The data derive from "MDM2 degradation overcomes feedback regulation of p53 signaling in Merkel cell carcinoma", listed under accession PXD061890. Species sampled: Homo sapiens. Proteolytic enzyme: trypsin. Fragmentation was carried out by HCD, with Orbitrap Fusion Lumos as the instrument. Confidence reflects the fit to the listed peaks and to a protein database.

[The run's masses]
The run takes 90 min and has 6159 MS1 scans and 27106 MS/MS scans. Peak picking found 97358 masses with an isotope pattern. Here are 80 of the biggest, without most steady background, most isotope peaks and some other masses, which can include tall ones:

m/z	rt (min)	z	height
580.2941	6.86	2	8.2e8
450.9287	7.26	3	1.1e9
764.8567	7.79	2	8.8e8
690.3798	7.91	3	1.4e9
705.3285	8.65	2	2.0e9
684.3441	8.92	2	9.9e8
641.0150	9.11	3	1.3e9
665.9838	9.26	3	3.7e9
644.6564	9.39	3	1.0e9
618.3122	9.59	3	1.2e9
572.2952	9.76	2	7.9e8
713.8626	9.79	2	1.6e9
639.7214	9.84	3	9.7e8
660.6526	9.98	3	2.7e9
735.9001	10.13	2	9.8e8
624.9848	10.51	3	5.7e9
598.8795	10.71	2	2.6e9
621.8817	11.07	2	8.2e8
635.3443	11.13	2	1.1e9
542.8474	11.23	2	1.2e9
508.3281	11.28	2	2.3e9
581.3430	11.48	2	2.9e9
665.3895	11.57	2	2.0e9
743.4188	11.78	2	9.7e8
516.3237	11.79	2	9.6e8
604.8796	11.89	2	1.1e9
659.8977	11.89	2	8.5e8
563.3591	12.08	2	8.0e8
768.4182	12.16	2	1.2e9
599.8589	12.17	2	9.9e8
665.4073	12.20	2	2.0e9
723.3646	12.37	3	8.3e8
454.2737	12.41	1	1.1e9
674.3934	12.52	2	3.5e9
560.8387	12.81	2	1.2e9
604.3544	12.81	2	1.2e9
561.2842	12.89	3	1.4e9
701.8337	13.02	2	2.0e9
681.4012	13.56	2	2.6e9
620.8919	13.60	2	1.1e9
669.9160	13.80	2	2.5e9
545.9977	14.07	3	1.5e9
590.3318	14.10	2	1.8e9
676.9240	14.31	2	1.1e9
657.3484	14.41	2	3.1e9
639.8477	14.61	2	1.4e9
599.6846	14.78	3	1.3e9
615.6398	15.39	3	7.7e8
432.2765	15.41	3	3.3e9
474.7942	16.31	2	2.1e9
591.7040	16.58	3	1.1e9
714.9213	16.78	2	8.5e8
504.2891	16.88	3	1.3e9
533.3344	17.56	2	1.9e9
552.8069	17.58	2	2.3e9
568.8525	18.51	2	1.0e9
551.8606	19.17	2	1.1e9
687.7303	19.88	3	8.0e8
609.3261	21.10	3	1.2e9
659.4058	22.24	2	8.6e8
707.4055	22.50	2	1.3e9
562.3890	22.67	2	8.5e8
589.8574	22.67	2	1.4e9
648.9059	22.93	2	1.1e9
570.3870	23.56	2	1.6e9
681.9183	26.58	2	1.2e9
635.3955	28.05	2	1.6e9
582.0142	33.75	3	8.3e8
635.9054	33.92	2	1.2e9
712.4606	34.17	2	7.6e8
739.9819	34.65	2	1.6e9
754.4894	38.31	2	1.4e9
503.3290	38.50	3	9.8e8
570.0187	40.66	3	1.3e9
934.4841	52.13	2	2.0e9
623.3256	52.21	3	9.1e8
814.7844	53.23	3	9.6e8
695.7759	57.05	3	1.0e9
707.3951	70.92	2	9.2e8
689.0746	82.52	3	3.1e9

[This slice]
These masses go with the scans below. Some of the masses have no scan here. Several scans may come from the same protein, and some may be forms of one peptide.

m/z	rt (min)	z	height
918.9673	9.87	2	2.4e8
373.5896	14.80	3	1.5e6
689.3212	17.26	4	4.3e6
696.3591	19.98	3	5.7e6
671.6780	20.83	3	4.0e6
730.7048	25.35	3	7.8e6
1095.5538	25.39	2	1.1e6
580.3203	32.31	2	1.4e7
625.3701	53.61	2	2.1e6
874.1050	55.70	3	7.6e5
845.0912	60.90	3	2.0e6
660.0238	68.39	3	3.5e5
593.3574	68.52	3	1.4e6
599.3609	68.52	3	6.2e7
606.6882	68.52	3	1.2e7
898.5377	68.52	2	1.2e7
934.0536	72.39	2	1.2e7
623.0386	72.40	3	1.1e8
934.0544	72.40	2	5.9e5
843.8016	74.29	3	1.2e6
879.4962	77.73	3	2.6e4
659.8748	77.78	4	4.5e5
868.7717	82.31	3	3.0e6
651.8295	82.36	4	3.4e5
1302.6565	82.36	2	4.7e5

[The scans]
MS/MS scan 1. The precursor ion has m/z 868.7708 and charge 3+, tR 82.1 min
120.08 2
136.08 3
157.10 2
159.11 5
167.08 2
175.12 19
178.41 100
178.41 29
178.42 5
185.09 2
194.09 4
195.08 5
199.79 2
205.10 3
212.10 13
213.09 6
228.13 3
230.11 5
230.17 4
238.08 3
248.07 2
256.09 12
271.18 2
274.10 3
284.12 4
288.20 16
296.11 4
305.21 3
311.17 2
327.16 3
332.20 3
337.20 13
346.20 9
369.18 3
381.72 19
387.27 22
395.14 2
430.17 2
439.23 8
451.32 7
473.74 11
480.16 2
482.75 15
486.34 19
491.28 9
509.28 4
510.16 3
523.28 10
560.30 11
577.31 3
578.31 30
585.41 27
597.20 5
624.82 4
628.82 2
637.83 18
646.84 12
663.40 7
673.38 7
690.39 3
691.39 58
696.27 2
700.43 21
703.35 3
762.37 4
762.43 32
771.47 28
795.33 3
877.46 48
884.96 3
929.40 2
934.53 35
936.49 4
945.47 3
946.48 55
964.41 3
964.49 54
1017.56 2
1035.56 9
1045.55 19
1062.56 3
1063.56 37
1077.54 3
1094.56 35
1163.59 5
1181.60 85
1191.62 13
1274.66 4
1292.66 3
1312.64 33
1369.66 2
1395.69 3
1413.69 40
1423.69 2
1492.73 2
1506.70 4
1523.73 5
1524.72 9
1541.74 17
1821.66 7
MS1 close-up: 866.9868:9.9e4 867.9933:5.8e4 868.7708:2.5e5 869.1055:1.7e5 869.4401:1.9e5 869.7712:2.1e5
Matched peaks: 175.12: y(1) +R, 288.20: y(2) +L, 387.27: y(3) +V, 486.34: y(4) +V, 585.41: y(5) +V, 700.43: y(6) +D, 771.47: y(7) +A, 934.53: y(8) +Y, 1094.56: y(9) +C(cam), 1181.60: y(10) +S, 1312.64: y(11) +M, 1413.69: y(12) +T, 1541.74: y(13) +Q, 491.28: b(2) +(tmtpro)-GE, 578.31: b(3) +S, 691.39: b(4) +L, 762.43: b(5) +A, 877.46: b(6) +D, 964.49: b(7) +S, 1063.56: b(8) +V, 1191.62: b(9) +Q, 1292.66: b(10) +T, 1423.69: b(11) +M, 271.18: y(2)-NH3, 1077.54: y(9)-NH3, 1163.59: y(10)-H2O, 1523.73: y(13)-H2O, 1524.72: y(13)-NH3, 762.37: y(13)-H2O 2+, 560.30: b(3)-H2O, 673.38: b(4)-H2O, 946.48: b(7)-H2O, 1045.55: b(8)-H2O, 1274.66: b(10)-H2O, 1492.73: b(12)-H2O, 663.40: a(4), 936.49: a(7), 1035.56: a(8), 212.10: internal-QT-H2O, 228.13: internal-VQ, 230.11: internal-QT, 248.07: internal-SC(cam), 256.09: internal-ADS-H2O, 274.10: internal-ADS, 395.14: internal-C(cam)YA, 480.16: internal-TMSC(cam), 510.16: internal-C(cam)YAD, 136.08: Imm-Y, 305.21: cleaved tag
Likeliest peptide: (tmtpro)-GESLADSVQTMSC(cam)YADVVVLR
Est. probability: 99%
Not ruled out: none
From: Multifunctional protein CAD (CAD, P27708)

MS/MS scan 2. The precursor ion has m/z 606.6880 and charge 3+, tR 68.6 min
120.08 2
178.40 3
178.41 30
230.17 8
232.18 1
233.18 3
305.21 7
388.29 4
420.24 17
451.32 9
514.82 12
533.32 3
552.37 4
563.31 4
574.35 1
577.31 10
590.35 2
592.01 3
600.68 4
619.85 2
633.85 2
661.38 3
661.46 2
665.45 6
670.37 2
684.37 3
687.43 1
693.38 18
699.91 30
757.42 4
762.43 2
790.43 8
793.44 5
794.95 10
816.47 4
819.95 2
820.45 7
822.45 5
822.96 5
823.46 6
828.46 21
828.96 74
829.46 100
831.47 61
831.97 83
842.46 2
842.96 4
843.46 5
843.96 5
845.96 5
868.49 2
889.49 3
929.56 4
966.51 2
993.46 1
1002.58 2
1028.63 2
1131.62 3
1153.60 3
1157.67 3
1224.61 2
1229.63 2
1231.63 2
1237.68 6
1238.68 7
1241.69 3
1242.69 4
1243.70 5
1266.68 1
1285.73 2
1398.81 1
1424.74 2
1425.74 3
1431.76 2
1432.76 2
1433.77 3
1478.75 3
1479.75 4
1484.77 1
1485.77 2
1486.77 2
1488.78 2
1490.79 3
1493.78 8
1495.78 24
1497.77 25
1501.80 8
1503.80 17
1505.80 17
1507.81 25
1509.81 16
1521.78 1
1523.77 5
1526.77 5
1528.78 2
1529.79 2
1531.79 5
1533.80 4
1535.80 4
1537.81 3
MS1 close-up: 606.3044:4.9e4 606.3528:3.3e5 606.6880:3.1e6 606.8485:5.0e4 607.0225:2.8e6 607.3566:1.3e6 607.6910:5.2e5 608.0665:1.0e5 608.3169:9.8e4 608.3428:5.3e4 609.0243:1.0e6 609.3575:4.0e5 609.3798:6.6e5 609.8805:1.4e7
Matched peaks: 451.32: y(1) +K(tmtpro), 552.37: y(2) +T, 665.45: y(3) +L, 816.47: y(4) +E(na), 929.56: y(5) +I, 1028.63: y(6) +V, 514.82: y(6) 2+, 1157.67: y(7) +E, 1285.73: y(8) +Q, 1398.81: y(9) +L, 699.91: y(9) 2+, 420.24: b(1) +(tmtpro)-D, 533.32: b(2) +L, 661.38: b(3) +Q, 790.43: b(4) +E, 889.49: b(5) +V, 1002.58: b(6) +I, 1153.60: b(7) +E(na), 1266.68: b(8) +L, 762.43: a(4), 600.68: precursor-H2O 3+, 305.21: cleaved tag
Likeliest peptide: (tmtpro)-DLQEVIELTK(tmtpro) plus a sodium ion in place of a proton (+21.982 Da), site not determined
Est. probability: 40%
Not ruled out: none
From: Survival of motor neuron-related-splicing factor 30 (SMNDC1, O75940), if the peptide is right

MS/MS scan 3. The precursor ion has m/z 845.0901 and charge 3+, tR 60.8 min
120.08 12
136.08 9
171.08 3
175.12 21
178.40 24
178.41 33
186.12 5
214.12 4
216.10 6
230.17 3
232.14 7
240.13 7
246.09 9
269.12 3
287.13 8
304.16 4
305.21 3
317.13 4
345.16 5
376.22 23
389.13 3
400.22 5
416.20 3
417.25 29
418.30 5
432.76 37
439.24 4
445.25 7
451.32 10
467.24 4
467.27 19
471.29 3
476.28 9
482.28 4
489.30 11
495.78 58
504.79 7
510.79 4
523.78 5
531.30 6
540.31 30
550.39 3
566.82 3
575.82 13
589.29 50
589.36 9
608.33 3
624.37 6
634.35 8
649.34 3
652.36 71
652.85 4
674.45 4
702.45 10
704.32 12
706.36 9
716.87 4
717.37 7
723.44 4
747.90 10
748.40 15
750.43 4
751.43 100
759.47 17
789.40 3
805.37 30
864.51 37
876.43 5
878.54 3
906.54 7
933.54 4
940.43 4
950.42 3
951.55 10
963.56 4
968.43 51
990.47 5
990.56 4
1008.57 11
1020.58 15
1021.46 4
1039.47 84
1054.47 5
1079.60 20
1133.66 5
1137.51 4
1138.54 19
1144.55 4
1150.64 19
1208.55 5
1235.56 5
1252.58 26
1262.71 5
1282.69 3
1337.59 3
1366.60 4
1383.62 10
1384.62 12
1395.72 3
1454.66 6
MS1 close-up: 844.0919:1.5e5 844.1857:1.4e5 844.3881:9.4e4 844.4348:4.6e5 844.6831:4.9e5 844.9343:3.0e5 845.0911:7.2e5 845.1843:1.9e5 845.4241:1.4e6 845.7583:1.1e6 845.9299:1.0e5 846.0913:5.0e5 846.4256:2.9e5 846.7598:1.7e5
Matched peaks: 175.12: y(1) +R, 304.16: y(2) +E, 417.25: y(3) +L, 589.29: y(5) +GD, 704.32: y(6) +D, 805.37: y(7) +T, 968.43: y(8) +Y, 1039.47: y(9) +A, 1138.54: y(10) +V, 1252.58: y(11) +N, 1383.62: y(12) +M, 1454.66: y(13) +A, 489.30: b(2) +(tmtpro)-PS, 652.36: b(3) +Y, 751.43: b(4) +V, 864.51: b(5) +L, 951.55: b(6) +S, 1008.57: b(7) +G, 1079.60: b(8) +A, 1150.64: b(9) +A, 1395.72: b(11) +MN, 287.13: y(2)-NH3, 400.22: y(3)-NH3, 950.42: y(8)-H2O, 1021.46: y(9)-H2O, 1235.56: y(11)-NH3, 1366.60: y(12)-NH3, 471.29: b(2)-H2O, 634.35: b(3)-H2O, 933.54: b(6)-H2O, 990.56: b(7)-H2O, 624.37: a(3), 723.44: a(4), 186.12: internal-NV-CO, 214.12: internal-NV, 216.10: internal-SGA, 246.09: internal-MN, 317.13: internal-AMN, 345.16: internal-MNV, 389.13: internal-TDGD, 416.20: internal-AMNV, 136.08: Imm-Y, 305.21: cleaved tag, 1384.62: y(12) 13C
Likeliest peptide: (tmtpro)-PSYVLSGAAMNVAYTDGDLER
Est. probability: 99%
Not ruled out: none
From: Multifunctional protein CAD (CAD, P27708)

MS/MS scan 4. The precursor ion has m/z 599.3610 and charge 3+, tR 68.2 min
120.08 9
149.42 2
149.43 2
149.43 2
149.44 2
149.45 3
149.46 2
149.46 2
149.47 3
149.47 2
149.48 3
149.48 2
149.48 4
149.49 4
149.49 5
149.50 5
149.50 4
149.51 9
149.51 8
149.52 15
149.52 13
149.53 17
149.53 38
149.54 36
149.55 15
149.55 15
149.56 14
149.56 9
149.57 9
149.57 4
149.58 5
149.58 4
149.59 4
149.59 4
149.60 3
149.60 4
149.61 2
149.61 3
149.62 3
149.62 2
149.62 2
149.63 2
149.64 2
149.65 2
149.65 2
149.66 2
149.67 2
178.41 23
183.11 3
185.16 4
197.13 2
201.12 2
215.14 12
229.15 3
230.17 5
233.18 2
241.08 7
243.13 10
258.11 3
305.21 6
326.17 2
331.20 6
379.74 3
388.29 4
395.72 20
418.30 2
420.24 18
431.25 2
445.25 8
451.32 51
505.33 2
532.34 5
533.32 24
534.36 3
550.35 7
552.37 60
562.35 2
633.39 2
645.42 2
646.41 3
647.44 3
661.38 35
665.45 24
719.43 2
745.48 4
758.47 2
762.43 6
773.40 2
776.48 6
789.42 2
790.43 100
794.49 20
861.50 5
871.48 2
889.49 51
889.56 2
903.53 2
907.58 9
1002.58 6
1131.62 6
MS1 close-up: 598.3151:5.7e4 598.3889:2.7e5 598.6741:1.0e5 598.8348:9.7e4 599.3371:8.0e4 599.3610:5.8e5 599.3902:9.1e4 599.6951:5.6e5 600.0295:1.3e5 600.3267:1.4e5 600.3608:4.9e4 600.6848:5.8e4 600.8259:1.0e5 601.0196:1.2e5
Matched peaks: 451.32: y(1) +K(tmtpro), 552.37: y(2) +T, 665.45: y(3) +L, 794.49: y(4) +E, 907.58: y(5) +I, 420.24: b(1) +(tmtpro)-D, 533.32: b(2) +L, 661.38: b(3) +Q, 790.43: b(4) +E, 889.49: b(5) +V, 1002.58: b(6) +I, 1131.62: b(7) +E, 534.36: y(2)-H2O, 647.44: y(3)-H2O, 776.48: y(4)-H2O, 889.56: y(5)-H2O, 773.40: b(4)-NH3, 871.48: b(5)-H2O, 505.33: a(2), 633.39: a(3), 762.43: a(4), 861.50: a(5), 197.13: internal-LT-H2O, 215.14: internal-LT, 243.13: internal-IE, 258.11: internal-QE, 305.21: cleaved tag
Likeliest peptide: (tmtpro)-DLQEVIELTK(tmtpro)
Est. probability: 99%
Not ruled out: none
From: Survival of motor neuron-related-splicing factor 30 (SMNDC1, O75940)

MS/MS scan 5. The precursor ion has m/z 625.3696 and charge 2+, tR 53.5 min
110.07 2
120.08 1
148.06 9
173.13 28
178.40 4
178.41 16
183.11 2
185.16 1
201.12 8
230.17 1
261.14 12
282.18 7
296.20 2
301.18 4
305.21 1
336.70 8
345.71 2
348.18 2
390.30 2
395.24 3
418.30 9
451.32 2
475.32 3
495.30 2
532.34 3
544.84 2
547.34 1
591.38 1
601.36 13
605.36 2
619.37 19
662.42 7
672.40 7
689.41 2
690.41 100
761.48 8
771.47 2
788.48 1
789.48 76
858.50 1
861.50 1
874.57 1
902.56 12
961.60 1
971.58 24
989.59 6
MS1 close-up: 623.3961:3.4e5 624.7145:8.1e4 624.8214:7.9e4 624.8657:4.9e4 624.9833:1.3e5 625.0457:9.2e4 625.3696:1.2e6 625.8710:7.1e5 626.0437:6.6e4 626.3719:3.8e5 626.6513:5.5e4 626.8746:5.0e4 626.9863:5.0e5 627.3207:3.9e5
Matched peaks: 148.06: y(1) +E, 261.14: y(2) +L, 348.18: y(3) +S, 418.30: b(1) +(tmtpro)-L, 475.32: b(2) +G, 532.34: b(3) +G, 619.37: b(4) +S, 690.41: b(5) +A, 789.48: b(6) +V, 902.56: b(7) +I, 989.59: b(8) +S, 601.36: b(4)-H2O, 672.40: b(5)-H2O, 771.47: b(6)-H2O, 971.58: b(8)-H2O, 390.30: a(1), 591.38: a(4), 662.42: a(5), 761.48: a(6), 874.57: a(7), 961.60: a(8), 173.13: internal-IS-CO, 183.11: internal-IS-H2O, 201.12: internal-IS, 305.21: cleaved tag
Likeliest peptide: (tmtpro)-LGGSAVISLE
Est. probability: 99%
Not ruled out: none
From: Cofilin-1 (CFL1, P23528)

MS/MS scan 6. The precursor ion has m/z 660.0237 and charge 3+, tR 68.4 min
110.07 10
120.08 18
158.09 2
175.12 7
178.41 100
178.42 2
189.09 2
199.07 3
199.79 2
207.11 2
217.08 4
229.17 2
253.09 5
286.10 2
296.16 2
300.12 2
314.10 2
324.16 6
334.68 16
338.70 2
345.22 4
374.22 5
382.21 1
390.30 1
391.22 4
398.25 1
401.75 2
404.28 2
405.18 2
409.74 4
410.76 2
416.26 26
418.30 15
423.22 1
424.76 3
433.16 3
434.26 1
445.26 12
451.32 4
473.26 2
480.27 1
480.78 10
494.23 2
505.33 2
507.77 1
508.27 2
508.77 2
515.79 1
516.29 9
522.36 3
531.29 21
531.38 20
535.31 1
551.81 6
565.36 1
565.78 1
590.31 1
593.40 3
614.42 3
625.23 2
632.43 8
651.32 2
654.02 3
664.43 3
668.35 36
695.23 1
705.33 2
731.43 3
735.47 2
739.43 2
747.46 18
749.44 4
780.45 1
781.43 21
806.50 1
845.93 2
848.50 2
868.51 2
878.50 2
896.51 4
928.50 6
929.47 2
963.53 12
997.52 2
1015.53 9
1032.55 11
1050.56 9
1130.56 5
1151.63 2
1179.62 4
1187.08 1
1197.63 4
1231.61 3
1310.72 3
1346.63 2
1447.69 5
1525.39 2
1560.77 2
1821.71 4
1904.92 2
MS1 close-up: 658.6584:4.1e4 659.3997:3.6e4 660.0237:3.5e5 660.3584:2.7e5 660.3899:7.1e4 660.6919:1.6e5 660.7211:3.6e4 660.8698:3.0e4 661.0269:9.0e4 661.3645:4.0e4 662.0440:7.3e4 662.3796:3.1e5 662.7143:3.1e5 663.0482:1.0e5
Matched peaks: 175.12: y(1) +R, 345.22: y(3) +GL, 416.26: y(4) +A, 531.29: y(5) +D, 668.35: y(6) +H, 334.68: y(6) 2+, 781.43: y(7) +L, 391.22: y(7) 2+, 928.50: y(8) +F, 1015.53: y(9) +S, 508.27: y(9) 2+, 1130.56: y(10) +D, 565.78: y(10) 2+, 1231.61: y(11) +T, 1346.63: y(12) +D, 1447.69: y(13) +T, 1560.77: y(14) +I, 418.30: b(1) +(tmtpro)-L, 531.38: b(2) +I, 632.43: b(3) +T, 747.46: b(4) +D, 848.50: b(5) +T, 963.53: b(6) +D, 1050.56: b(7) +S, 1197.63: b(8) +F, 1310.72: b(9) +L, 845.93: b(13) 2+, 158.09: y(1)-NH3, 398.25: y(4)-H2O, 651.32: y(6)-NH3, 382.21: y(7)-H2O 2+, 997.52: y(9)-H2O, 614.42: b(3)-H2O, 1032.55: b(7)-H2O, 1179.62: b(8)-H2O, 390.30: a(1), 654.02: precursor-H2O 3+, 189.09: internal-TD-CO, 199.07: internal-TD-H2O, 217.08: internal-TD, 253.09: internal-HD, 433.16: internal-TDTD, 110.07: Imm-H, 120.08: Imm-F, 508.77: y(9) 2+ 13C
Likeliest peptide: (tmtpro)-LITDTDSFLHDAGLR
Est. probability: 99%
Not ruled out: none
From: Microtubule cross-linking factor 1 (MTCL1, Q9Y4B5)

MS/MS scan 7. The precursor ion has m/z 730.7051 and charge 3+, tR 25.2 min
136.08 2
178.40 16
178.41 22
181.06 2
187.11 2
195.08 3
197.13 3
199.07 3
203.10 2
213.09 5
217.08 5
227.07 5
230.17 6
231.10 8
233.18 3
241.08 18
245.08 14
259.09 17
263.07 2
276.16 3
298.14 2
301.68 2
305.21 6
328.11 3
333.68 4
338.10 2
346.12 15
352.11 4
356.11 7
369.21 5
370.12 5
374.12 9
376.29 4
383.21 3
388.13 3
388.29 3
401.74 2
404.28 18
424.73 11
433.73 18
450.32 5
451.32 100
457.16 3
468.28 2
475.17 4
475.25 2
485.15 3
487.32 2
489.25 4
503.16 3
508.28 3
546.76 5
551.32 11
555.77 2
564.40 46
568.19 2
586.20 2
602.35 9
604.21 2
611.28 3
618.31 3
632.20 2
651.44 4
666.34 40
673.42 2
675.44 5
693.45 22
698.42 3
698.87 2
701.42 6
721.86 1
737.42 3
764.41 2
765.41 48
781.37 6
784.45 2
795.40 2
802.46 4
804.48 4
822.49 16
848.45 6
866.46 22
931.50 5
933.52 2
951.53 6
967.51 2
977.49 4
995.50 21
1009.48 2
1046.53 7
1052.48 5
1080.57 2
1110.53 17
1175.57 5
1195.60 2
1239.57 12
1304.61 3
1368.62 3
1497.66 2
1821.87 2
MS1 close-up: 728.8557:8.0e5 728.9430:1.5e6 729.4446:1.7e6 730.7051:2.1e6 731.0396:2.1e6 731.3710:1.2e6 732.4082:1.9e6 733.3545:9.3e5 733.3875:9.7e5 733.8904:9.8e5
Matched peaks: 451.32: y(1) +K(tmtpro), 564.40: y(2) +I, 693.45: y(3) +E, 822.49: y(4) +E, 951.53: y(5) +E, 1080.57: y(6) +E, 1195.60: y(7) +D, 404.28: b(1) +(tmtpro)-V, 551.32: b(2) +M(ox), 666.34: b(3) +D, 765.41: b(4) +V, 866.46: b(5) +T, 995.50: b(6) +E, 1110.53: b(7) +D, 1239.57: b(8) +E, 1368.62: b(9) +E, 1497.66: b(10) +E, 675.44: y(3)-H2O, 804.48: y(4)-H2O, 933.52: y(5)-H2O, 487.32: b(2)-CH4SO, 602.35: b(3)-CH4SO, 701.42: b(4)-CH4SO, 802.46: b(5)-CH4SO, 848.45: b(5)-H2O, 931.50: b(6)-CH4SO, 977.49: b(6)-H2O, 1046.53: b(7)-CH4SO, 1175.57: b(8)-CH4SO, 1304.61: b(9)-CH4SO, 376.29: a(1), 737.42: a(4), 967.51: a(6), 203.10: internal-TE-CO, 213.09: internal-TE-H2O, 217.08: internal-ED-CO, 227.07: internal-ED-H2O, 231.10: internal-TE, 241.08: internal-EE-H2O, 245.08: internal-ED, 259.09: internal-EE, 263.07: internal-M(ox)D, 328.11: internal-TED-H2O, 346.12: internal-TED, 356.11: internal-EDE-H2O, 370.12: internal-EEE-H2O, 374.12: internal-EDE, 388.13: internal-EEE, 475.17: internal-TEDE, 503.16: internal-EDEE, 305.21: cleaved tag
Likeliest peptide: (tmtpro)-VM(ox)DVTEDEEEEIK(tmtpro)
Est. probability: 99%
Not ruled out: none
From: Mitogen-activated protein kinase kinase kinase kinase 4 (MAP4K4, O95819) (or a close relative)

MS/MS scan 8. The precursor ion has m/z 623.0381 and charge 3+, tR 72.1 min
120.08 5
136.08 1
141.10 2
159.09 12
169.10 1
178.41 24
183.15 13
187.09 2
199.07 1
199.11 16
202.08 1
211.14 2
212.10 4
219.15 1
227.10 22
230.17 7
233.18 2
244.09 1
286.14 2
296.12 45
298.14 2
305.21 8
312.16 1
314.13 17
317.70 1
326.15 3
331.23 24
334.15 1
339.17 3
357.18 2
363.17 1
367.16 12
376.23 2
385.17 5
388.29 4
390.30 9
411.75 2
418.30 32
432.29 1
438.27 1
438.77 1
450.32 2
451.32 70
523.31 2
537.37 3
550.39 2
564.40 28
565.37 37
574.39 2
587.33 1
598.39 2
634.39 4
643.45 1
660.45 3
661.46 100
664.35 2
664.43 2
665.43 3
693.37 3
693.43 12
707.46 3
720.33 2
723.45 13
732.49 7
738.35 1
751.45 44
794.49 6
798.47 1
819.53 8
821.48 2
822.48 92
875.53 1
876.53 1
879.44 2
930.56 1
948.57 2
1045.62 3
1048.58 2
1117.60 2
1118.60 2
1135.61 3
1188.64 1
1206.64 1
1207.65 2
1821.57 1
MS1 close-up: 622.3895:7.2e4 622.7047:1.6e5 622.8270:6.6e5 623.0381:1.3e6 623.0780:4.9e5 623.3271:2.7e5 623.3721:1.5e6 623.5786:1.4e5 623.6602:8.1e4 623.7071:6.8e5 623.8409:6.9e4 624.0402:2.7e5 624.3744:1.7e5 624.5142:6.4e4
Matched peaks: 451.32: y(1) +K(tmtpro), 564.40: y(2) +L, 661.46: y(3) +P, 331.23: y(3) 2+, 732.49: y(4) +A, 819.53: y(5) +S, 948.57: y(6) +E, 1045.62: y(7) +P, 523.31: y(7) 2+, 418.30: b(1) +(tmtpro)-I, 565.37: b(2) +F, 751.45: b(3) +W, 822.48: b(4) +A, 1048.58: b(6) +PE, 1135.61: b(7) +S, 1206.64: b(8) +A, 643.45: y(3)-H2O, 930.56: y(6)-H2O, 1117.60: b(7)-H2O, 1188.64: b(8)-H2O, 390.30: a(1), 537.37: a(2), 723.45: a(3), 794.49: a(4), 141.10: internal-AP-CO, 169.10: internal-AP, 183.15: internal-PL-CO, 199.11: internal-PE-CO, 211.14: internal-PL, 227.10: internal-PE, 296.12: internal-PES-H2O, 298.14: internal-APE, 314.13: internal-PES, 334.15: internal-FW, 385.17: internal-APES, 120.08: Imm-F, 159.09: Imm-W, 305.21: cleaved tag, 1118.60: b(7)-H2O 13C
Likeliest peptide: (tmtpro)-IFWAPESAPLK(tmtpro)
Est. probability: 99%
Not ruled out: none
From: Cofilin-1 (CFL1, P23528) (or a close relative)

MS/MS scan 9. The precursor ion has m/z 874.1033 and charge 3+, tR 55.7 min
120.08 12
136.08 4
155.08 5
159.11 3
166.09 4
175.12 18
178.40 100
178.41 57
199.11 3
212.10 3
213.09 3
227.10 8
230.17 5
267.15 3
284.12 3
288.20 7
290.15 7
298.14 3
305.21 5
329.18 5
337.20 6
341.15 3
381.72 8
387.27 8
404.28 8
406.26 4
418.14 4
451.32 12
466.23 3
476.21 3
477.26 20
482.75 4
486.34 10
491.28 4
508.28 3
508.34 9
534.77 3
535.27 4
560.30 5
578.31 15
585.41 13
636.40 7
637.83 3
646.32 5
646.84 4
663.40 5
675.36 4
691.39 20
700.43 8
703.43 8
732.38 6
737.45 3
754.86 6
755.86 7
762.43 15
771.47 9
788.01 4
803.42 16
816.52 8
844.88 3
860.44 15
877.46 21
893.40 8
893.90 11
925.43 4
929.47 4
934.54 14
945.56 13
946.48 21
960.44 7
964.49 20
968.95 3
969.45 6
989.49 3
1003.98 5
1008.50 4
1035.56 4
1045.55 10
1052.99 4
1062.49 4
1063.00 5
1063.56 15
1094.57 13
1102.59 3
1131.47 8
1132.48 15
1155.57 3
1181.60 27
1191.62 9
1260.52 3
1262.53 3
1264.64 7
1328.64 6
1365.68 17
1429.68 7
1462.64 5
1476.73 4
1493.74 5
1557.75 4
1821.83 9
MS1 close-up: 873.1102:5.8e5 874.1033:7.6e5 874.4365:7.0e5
Against scan 1, the neutral mass is about 16.00 Da heavier. Recurring here: scan 1's y(3), y(4), y(5), y(6), y(7), y(8), y(9) and y(10). Moved by the same mass: that scan's y(11) to 1328.64, y(12) to 1429.68, y(13) to 1557.75.
Matched peaks: 175.12: y(1) +R, 288.20: y(2) +L, 387.27: y(3) +V, 486.34: y(4) +V, 585.41: y(5) +V, 700.43: y(6) +D, 771.47: y(7) +A, 934.54: y(8) +Y, 1094.57: y(9) +C(cam), 1181.60: y(10) +S, 1328.64: y(11) +M(ox), 1429.68: y(12) +T, 1557.75: y(13) +Q, 491.28: b(2) +(tmtpro)-GE, 578.31: b(3) +S, 691.39: b(4) +L, 762.43: b(5) +A, 877.46: b(6) +D, 964.49: b(7) +S, 1063.56: b(8) +V, 1191.62: b(9) +Q, 1264.64: y(11)-CH4SO, 1365.68: y(12)-CH4SO, 1493.74: y(13)-CH4SO, 560.30: b(3)-H2O, 946.48: b(7)-H2O, 1045.55: b(8)-H2O, 663.40: a(4), 1035.56: a(8), 329.18: internal-VQT, 136.08: Imm-Y, 305.21: cleaved tag
Likeliest peptide: (tmtpro)-GESLADSVQTM(ox)SC(cam)YADVVVLR
Est. probability: 99%
Not ruled out: none
From: Multifunctional protein CAD (CAD, P27708)

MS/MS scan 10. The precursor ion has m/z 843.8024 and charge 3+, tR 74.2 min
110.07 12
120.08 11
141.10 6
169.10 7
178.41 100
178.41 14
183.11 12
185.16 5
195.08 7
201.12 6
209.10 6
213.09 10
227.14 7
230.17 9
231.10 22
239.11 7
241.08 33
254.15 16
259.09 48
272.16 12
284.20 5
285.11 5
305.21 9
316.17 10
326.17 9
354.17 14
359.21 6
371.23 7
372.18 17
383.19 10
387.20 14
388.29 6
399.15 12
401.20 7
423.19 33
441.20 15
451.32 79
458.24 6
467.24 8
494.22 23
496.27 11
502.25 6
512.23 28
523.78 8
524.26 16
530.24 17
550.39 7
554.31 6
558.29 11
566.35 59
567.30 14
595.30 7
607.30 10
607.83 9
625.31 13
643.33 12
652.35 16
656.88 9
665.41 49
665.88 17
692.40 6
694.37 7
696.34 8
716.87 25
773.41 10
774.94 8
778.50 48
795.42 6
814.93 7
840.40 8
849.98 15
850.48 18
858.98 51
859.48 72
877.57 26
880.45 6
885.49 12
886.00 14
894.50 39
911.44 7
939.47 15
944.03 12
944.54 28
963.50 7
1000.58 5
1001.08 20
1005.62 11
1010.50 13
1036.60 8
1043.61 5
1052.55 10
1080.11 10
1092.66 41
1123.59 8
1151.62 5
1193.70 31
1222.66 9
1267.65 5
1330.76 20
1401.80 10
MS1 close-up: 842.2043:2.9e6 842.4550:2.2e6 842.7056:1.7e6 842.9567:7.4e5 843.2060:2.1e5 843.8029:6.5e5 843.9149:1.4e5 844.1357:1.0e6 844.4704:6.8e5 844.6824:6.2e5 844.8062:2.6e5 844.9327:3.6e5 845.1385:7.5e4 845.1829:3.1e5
Matched peaks: 451.32: y(1) +K(tmtpro), 566.35: y(2) +D, 665.41: y(3) +V, 778.50: y(4) +L, 877.57: y(5) +V, 1005.62: y(6) +Q, 1092.66: y(7) +S, 1193.70: y(8) +T, 1330.76: y(9) +H, 665.88: y(9) 2+, 1401.80: y(10) +A, 774.94: y(11) 2+ +F, 858.98: y(13) 2+ +PA, 894.50: y(14) 2+ +A, 944.03: y(15) 2+ +V, 1000.58: y(16) 2+ +L, 259.09: b(2) +EE, 372.18: b(3) +L, 530.24: b(5) +SA, 643.33: b(6) +L, 656.88: y(9)-H2O 2+, 692.40: y(10)-H2O 2+, 849.98: y(13)-H2O 2+, 885.49: y(14)-H2O 2+, 241.08: b(2)-H2O, 354.17: b(3)-H2O, 441.20: b(4)-H2O, 512.23: b(5)-H2O, 625.31: b(6)-H2O, 795.42: b(8)-H2O, 231.10: a(2), 502.25: a(5), 141.10: internal-AP-CO, 169.10: internal-AP, 183.11: internal-LS-H2O, 201.12: internal-LS, 209.10: internal-AH, 239.11: internal-HT, 254.15: internal-LSA-H2O, 272.16: internal-LSA, 284.20: internal-ALV, 316.17: internal-PAF, 371.23: internal-SALV, 387.20: internal-APAF, 401.20: internal-ELSA, 524.26: internal-PAFAH, 110.07: Imm-H, 120.08: Imm-F, 305.21: cleaved tag, 850.48: y(13)-H2O 2+ 13C, 859.48: y(13) 2+ 13C, 886.00: y(14)-H2O 2+ 13C, 944.54: y(15) 2+ 13C
Likeliest peptide: EELSALVAPAFAHTSQVLVDK(tmtpro)
Est. probability: 99%
Not ruled out: none
From: Multifunctional protein CAD (CAD, P27708)

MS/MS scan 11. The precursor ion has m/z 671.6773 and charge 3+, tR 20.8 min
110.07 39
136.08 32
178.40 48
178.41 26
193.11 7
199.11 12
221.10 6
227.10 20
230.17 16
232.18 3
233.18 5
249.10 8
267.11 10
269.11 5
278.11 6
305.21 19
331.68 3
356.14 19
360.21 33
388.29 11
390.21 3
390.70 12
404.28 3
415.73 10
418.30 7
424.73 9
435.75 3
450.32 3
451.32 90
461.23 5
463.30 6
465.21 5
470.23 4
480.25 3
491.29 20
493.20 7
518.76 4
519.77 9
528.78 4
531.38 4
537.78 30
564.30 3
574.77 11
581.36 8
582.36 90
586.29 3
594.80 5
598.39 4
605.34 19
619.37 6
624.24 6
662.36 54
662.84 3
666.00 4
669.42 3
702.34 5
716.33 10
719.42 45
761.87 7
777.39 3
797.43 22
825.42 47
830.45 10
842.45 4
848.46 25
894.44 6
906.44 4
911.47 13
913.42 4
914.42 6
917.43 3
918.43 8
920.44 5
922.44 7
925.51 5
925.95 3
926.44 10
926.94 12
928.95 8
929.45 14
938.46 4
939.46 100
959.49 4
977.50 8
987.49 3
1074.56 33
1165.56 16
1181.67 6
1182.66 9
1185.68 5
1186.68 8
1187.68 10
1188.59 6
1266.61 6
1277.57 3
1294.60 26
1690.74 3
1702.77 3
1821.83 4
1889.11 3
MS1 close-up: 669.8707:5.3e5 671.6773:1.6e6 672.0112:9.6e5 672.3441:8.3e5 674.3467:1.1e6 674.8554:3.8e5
Matched peaks: 451.32: y(1) +K(tmtpro), 582.36: y(2) +M, 719.42: y(3) +H, 360.21: y(3) 2+, 848.46: y(4) +E, 424.73: y(4) 2+, 977.50: y(5) +E, 1074.56: y(6) +P, 537.78: y(6) 2+, 1188.59: y(7) +N, 594.80: y(7) 2+, 470.23: y(9) 3+ +GY, 761.87: y(10) 2+ +N, 491.29: b(1) +(tmtpro)-W, 605.34: b(2) +N, 662.36: b(3) +G, 825.42: b(4) +Y, 939.46: b(5) +N, 1165.56: b(7) +PE, 1294.60: b(8) +E, 716.33: b(9) 2+ +H, 830.45: y(4)-H2O, 415.73: y(4)-H2O 2+, 959.49: y(5)-H2O, 480.25: y(5)-H2O 2+, 528.78: y(6)-H2O 2+, 586.29: y(7)-NH3 2+, 922.44: b(5)-NH3, 1277.57: b(8)-NH3, 463.30: a(1), 797.43: a(4), 911.47: a(5), 1266.61: a(8), 666.00: precursor-NH3 3+, 199.11: internal-PE-CO, 227.10: internal-PE, 249.10: internal-EH-H2O, 267.11: internal-EH, 269.11: internal-HM, 278.11: internal-YN, 356.14: internal-PEE, 493.20: internal-PEEH, 624.24: internal-PEEHM, 110.07: Imm-H, 136.08: Imm-Y, 305.21: cleaved tag
Likeliest peptide: (tmtpro)-WNGYNPEEHMK(tmtpro)
Est. probability: 99%
Not ruled out: none
From: Pre-mRNA-splicing factor SLU7 (SLU7, O95391)

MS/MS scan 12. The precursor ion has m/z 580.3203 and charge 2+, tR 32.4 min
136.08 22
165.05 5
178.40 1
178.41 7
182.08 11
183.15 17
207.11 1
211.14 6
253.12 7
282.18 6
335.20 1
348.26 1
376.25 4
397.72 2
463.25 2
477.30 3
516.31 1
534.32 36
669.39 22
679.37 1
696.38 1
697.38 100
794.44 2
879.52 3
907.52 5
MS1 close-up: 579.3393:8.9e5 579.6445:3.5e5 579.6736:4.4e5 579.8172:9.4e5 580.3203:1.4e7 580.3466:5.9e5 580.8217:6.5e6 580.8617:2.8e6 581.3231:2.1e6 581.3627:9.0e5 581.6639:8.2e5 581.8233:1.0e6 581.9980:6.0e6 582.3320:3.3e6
Matched peaks: 182.08: y(1) +Y, 253.12: y(2) +A, 463.25: y(4) +PL, 376.25: b(1) +(tmtpro)-A, 477.30: b(2) +T, 534.32: b(3) +G, 697.38: b(4) +Y, 794.44: b(5) +P, 907.52: b(6) +L, 516.31: b(3)-H2O, 679.37: b(4)-H2O, 348.26: a(1), 669.39: a(4), 879.52: a(6), 183.15: internal-PL-CO, 211.14: internal-PL, 282.18: internal-PLA, 136.08: Imm-Y
Likeliest peptide: (tmtpro)-ATGYPLAY
Est. probability: 99%
Not ruled out: none
From: Multifunctional protein CAD (CAD, P27708)

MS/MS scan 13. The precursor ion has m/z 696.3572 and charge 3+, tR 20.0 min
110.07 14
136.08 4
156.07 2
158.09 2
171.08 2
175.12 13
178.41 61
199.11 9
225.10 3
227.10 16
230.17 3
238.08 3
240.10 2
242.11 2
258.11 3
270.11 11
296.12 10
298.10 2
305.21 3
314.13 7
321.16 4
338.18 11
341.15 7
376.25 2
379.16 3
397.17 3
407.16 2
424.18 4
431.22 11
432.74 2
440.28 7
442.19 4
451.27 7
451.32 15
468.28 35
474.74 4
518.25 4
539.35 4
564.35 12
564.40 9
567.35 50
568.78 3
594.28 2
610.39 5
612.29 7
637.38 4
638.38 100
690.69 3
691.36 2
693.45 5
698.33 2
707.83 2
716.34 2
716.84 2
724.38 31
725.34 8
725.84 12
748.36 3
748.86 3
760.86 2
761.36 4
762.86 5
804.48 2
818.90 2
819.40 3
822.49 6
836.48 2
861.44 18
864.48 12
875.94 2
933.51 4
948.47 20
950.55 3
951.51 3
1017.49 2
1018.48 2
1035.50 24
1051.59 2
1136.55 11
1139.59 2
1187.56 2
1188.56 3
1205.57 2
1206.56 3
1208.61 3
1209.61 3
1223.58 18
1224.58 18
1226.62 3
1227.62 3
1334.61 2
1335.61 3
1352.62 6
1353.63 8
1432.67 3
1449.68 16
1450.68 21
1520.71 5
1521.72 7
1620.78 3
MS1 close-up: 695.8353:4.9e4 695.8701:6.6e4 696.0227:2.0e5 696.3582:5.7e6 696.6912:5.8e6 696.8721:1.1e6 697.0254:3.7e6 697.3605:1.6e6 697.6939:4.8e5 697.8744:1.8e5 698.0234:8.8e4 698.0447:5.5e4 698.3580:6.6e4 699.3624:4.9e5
Matched peaks: 175.12: y(1) +R, 338.18: y(2) +Y, 451.27: y(3) +L, 564.35: y(4) +L, 724.38: y(5) +C(cam), 861.44: y(6) +H, 431.22: y(6) 2+, 948.47: y(7) +S, 474.74: y(7) 2+, 1035.50: y(8) +S, 518.25: y(8) 2+, 1136.55: y(9) +T, 568.78: y(9) 2+, 1223.58: y(10) +S, 612.29: y(10) 2+, 1352.62: y(11) +E, 1449.68: y(12) +P, 725.34: y(12) 2+, 1520.71: y(13) +A, 760.86: y(13) 2+, 468.28: b(1) +(tmtpro)-Y, 567.35: b(2) +V, 638.38: b(3) +A, 864.48: b(5) +PE, 951.51: b(6) +S, 1139.59: b(8) +TS, 1226.62: b(9) +S, 818.90: b(12) 2+ +HC(cam)L, 158.09: y(1)-NH3, 321.16: y(2)-NH3, 1017.49: y(8)-H2O, 1018.48: y(8)-NH3, 1205.57: y(10)-H2O, 1206.56: y(10)-NH3, 1334.61: y(11)-H2O, 716.34: y(12)-H2O 2+, 933.51: b(6)-H2O, 1208.61: b(9)-H2O, 440.28: a(1), 539.35: a(2), 610.39: a(3), 836.48: a(5), 690.69: precursor-NH3 3+, 199.11: internal-PE-CO, 225.10: internal-SH, 227.10: internal-PE, 296.12: internal-PES-H2O, 298.10: internal-HC(cam), 314.13: internal-PES, 110.07: Imm-H, 136.08: Imm-Y, 305.21: cleaved tag, 716.84: y(12)-H2O 2+ 13C, 725.84: y(12) 2+ 13C, 761.36: y(13) 2+ 13C, 819.40: b(12) 2+ 13C, 1209.61: b(9)-H2O 13C, 1224.58: y(10) 13C, 1227.62: b(9) 13C, 1335.61: y(11)-H2O 13C, 1353.63: y(11) 13C, 1450.68: y(12) 13C, 1521.72: y(13) 13C
Likeliest peptide: (tmtpro)-YVAPESTSSHC(cam)LLYR
Est. probability: 99%
Not ruled out: none
From: Zinc finger BED domain-containing protein 5 (ZBED5, Q49AG3)

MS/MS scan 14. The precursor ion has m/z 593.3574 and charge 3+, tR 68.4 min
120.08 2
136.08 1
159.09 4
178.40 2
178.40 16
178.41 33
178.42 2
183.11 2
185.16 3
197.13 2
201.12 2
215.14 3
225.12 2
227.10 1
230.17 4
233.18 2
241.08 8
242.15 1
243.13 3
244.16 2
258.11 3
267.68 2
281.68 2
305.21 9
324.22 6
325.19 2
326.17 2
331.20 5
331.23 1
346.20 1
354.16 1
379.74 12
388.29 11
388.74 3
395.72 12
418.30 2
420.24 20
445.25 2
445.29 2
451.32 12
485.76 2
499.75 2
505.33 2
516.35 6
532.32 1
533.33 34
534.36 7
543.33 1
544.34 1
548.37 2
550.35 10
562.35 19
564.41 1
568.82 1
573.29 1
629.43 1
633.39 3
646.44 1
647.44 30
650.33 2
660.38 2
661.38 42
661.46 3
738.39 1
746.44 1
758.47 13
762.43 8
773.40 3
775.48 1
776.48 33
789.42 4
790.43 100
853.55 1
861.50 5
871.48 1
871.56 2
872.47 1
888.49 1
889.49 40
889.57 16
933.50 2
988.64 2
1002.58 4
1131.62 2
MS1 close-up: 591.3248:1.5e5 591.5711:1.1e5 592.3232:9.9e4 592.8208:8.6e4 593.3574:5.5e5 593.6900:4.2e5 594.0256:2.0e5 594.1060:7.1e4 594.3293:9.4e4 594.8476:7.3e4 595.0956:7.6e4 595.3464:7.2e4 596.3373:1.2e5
Against scan 4, this peptide measures about 18.01 Da lighter. Shared peaks include that scan's b(1), b(2), b(3), b(4), b(5), b(6), b(7) and y(1). Shifted by that mass: scan 4's y(2) to 534.36, y(3) to 647.44, y(4) to 776.48, y(5) to 889.57.
Matched peaks: 451.32: y(1) +K(tmtpro), 534.36: y(2) +T(-h2o), 267.68: y(2) 2+, 647.44: y(3) +L, 324.22: y(3) 2+, 776.48: y(4) +E, 388.74: y(4) 2+, 889.57: y(5) +I, 445.29: y(5) 2+, 988.64: y(6) +V, 420.24: b(1) +(tmtpro)-D, 533.33: b(2) +L, 661.38: b(3) +Q, 790.43: b(4) +E, 889.49: b(5) +V, 1002.58: b(6) +I, 1131.62: b(7) +E, 516.35: y(2)-H2O, 629.43: y(3)-H2O, 758.47: y(4)-H2O, 379.74: y(4)-H2O 2+, 871.56: y(5)-H2O, 773.40: b(4)-NH3, 871.48: b(5)-H2O, 872.47: b(5)-NH3, 505.33: a(2), 633.39: a(3), 762.43: a(4), 861.50: a(5), 197.13: internal-LT(-h2o), 215.14: internal-IE-CO, 225.12: internal-IE-H2O, 242.15: internal-LQ, 243.13: internal-IE, 258.11: internal-QE, 326.17: internal-ELT(-h2o), 305.21: cleaved tag
Likeliest peptide: (tmtpro)-DLQEVIELT(-h2o)K(tmtpro)
Est. probability: 90%
Not ruled out: none
From: Survival of motor neuron-related-splicing factor 30 (SMNDC1, O75940)

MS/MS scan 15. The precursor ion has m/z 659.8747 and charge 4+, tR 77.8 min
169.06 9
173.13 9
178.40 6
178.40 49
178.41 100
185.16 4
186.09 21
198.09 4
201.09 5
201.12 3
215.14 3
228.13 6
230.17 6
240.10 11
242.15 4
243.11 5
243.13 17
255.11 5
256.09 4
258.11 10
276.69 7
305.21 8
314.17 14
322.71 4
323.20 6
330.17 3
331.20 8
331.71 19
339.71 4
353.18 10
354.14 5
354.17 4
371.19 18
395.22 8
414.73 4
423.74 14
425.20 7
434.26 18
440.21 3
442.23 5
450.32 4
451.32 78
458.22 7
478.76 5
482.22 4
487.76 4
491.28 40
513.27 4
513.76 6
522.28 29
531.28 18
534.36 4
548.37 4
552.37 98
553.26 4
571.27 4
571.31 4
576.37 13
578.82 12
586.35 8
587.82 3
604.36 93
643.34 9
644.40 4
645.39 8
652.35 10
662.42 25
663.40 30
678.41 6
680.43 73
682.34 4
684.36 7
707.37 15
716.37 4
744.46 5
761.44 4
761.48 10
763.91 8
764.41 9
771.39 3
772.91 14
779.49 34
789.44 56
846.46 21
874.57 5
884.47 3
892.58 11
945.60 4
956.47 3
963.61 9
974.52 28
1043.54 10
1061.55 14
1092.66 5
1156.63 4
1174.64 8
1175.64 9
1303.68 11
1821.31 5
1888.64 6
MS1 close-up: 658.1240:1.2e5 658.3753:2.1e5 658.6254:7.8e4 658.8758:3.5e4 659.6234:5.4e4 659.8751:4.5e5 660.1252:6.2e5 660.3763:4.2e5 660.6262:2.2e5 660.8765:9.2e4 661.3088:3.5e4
Matched peaks: 451.32: y(1) +K(tmtpro), 552.37: y(2) +T, 276.69: y(2) 2+, 680.43: y(3) +Q, 779.49: y(4) +V, 892.58: y(5) +L, 963.61: y(6) +A, 1092.66: y(7) +E, 434.26: b(1) +(tmtpro)-E, 491.28: b(2) +G, 604.36: b(3) +L, 789.44: b(5) +GQ, 846.46: b(6) +G, 974.52: b(7) +Q, 1061.55: b(8) +S, 1174.64: b(9) +L, 1303.68: b(10) +E, 534.36: y(2)-H2O, 662.42: y(3)-H2O, 663.40: y(3)-NH3, 331.71: y(3)-H2O 2+, 761.48: y(4)-H2O, 874.57: y(5)-H2O, 945.60: y(6)-H2O, 586.35: b(3)-H2O, 1043.54: b(8)-H2O, 1156.63: b(9)-H2O, 576.37: a(3), 761.44: a(5), 173.13: internal-SL-CO, 186.09: internal-GQ, 201.09: internal-EA, 201.12: internal-SL, 215.14: internal-LE-CO, 228.13: internal-VQ, 240.10: internal-EQ-H2O, 242.15: internal-QL, 243.11: internal-GQG, 243.13: internal-LE, 258.11: internal-EQ, 314.17: internal-LEA, 330.17: internal-SLE, 353.18: internal-LEQ-H2O, 371.19: internal-LEQ, 442.23: internal-QLEA, 458.22: internal-QSLE, 305.21: cleaved tag, 1175.64: b(9) 13C
Likeliest peptide: (tmtpro)-EGLGQGQSLEQLEALVQTK(tmtpro)
Est. probability: 99%
Not ruled out: none
From: Homer protein homolog 3 (HOMER3, Q9NSC5)

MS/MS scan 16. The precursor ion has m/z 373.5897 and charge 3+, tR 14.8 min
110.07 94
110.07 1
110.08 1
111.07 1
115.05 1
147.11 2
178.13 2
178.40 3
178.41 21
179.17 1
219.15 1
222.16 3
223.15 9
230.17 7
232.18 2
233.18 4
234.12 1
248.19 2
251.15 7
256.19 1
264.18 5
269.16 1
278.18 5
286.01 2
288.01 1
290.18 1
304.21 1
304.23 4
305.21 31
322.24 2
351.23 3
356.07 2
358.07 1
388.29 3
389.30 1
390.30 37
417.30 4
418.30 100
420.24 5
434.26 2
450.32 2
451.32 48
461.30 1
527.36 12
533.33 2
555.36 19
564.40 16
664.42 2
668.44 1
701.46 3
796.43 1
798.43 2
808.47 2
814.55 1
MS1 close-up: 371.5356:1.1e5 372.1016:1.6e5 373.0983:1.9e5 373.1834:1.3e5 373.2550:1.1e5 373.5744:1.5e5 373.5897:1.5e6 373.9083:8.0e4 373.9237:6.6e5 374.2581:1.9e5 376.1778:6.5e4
Matched peaks: no assignments
Likeliest peptide: unknown

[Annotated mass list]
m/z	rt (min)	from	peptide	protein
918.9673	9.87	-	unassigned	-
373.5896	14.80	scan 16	unassigned	-
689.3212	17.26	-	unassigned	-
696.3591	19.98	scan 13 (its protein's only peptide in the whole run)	(tmtpro)-YVAPESTSSHC(cam)LLYR	ZBED5 (rests on one peptide)
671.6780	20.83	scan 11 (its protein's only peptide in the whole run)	(tmtpro)-WNGYNPEEHMK(tmtpro)	SLU7 (rests on one peptide)
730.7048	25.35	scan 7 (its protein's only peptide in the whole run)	(tmtpro)-VM(ox)DVTEDEEEEIK(tmtpro)	MAP4K4 (or a close relative) (rests on one peptide)
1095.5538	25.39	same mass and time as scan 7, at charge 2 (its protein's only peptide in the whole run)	(tmtpro)-VM(ox)DVTEDEEEEIK(tmtpro)	MAP4K4 (or a close relative) (rests on one peptide)
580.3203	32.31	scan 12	(tmtpro)-ATGYPLAY	CAD
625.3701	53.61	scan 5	(tmtpro)-LGGSAVISLE	CFL1
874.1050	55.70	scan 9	(tmtpro)-GESLADSVQTM(ox)SC(cam)YADVVVLR	CAD
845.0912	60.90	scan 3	(tmtpro)-PSYVLSGAAMNVAYTDGDLER	CAD
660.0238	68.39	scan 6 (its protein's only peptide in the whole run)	(tmtpro)-LITDTDSFLHDAGLR	MTCL1 (rests on one peptide)
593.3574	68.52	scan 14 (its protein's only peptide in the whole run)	(tmtpro)-DLQEVIELT(-h2o)K(tmtpro)	SMNDC1 (rests on one peptide)
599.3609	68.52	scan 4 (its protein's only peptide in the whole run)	(tmtpro)-DLQEVIELTK(tmtpro)	SMNDC1 (rests on one peptide)
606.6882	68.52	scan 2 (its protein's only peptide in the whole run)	(tmtpro)-DLQEVIELTK(tmtpro) + a sodium ion in place of a proton (+21.982 Da) (site open) (only a guess)	SMNDC1, if the peptide is right (rests on one peptide)
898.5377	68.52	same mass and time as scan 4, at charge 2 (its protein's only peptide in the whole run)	(tmtpro)-DLQEVIELTK(tmtpro)	SMNDC1 (rests on one peptide)
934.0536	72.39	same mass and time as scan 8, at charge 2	(tmtpro)-IFWAPESAPLK(tmtpro)	CFL1 (or a close relative)
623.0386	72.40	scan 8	(tmtpro)-IFWAPESAPLK(tmtpro)	CFL1 (or a close relative)
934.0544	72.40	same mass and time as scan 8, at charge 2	(tmtpro)-IFWAPESAPLK(tmtpro)	CFL1 (or a close relative)
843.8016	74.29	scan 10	EELSALVAPAFAHTSQVLVDK(tmtpro)	CAD
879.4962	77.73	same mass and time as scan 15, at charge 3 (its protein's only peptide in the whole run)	(tmtpro)-EGLGQGQSLEQLEALVQTK(tmtpro)	HOMER3 (rests on one peptide)
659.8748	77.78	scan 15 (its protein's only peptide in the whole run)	(tmtpro)-EGLGQGQSLEQLEALVQTK(tmtpro)	HOMER3 (rests on one peptide)
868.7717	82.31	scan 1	(tmtpro)-GESLADSVQTMSC(cam)YADVVVLR	CAD
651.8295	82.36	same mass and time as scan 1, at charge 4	(tmtpro)-GESLADSVQTMSC(cam)YADVVVLR	CAD
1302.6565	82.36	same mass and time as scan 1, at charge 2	(tmtpro)-GESLADSVQTMSC(cam)YADVVVLR	CAD

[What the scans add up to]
- Scans 1, 3, 9, 10 and 12: 4 peptides of Multifunctional protein CAD (CAD, P27708). These scans cover residues 572-592, 697-704, 1089-1109 and 2004-2024 of its 2225 residues.
- Scans 5 and 8: 2 peptides of Cofilin-1 (CFL1, P23528). These scans cover residues 102-112 and 153-162 of its 166 residues. 1 of the peptides could also come from a close relative.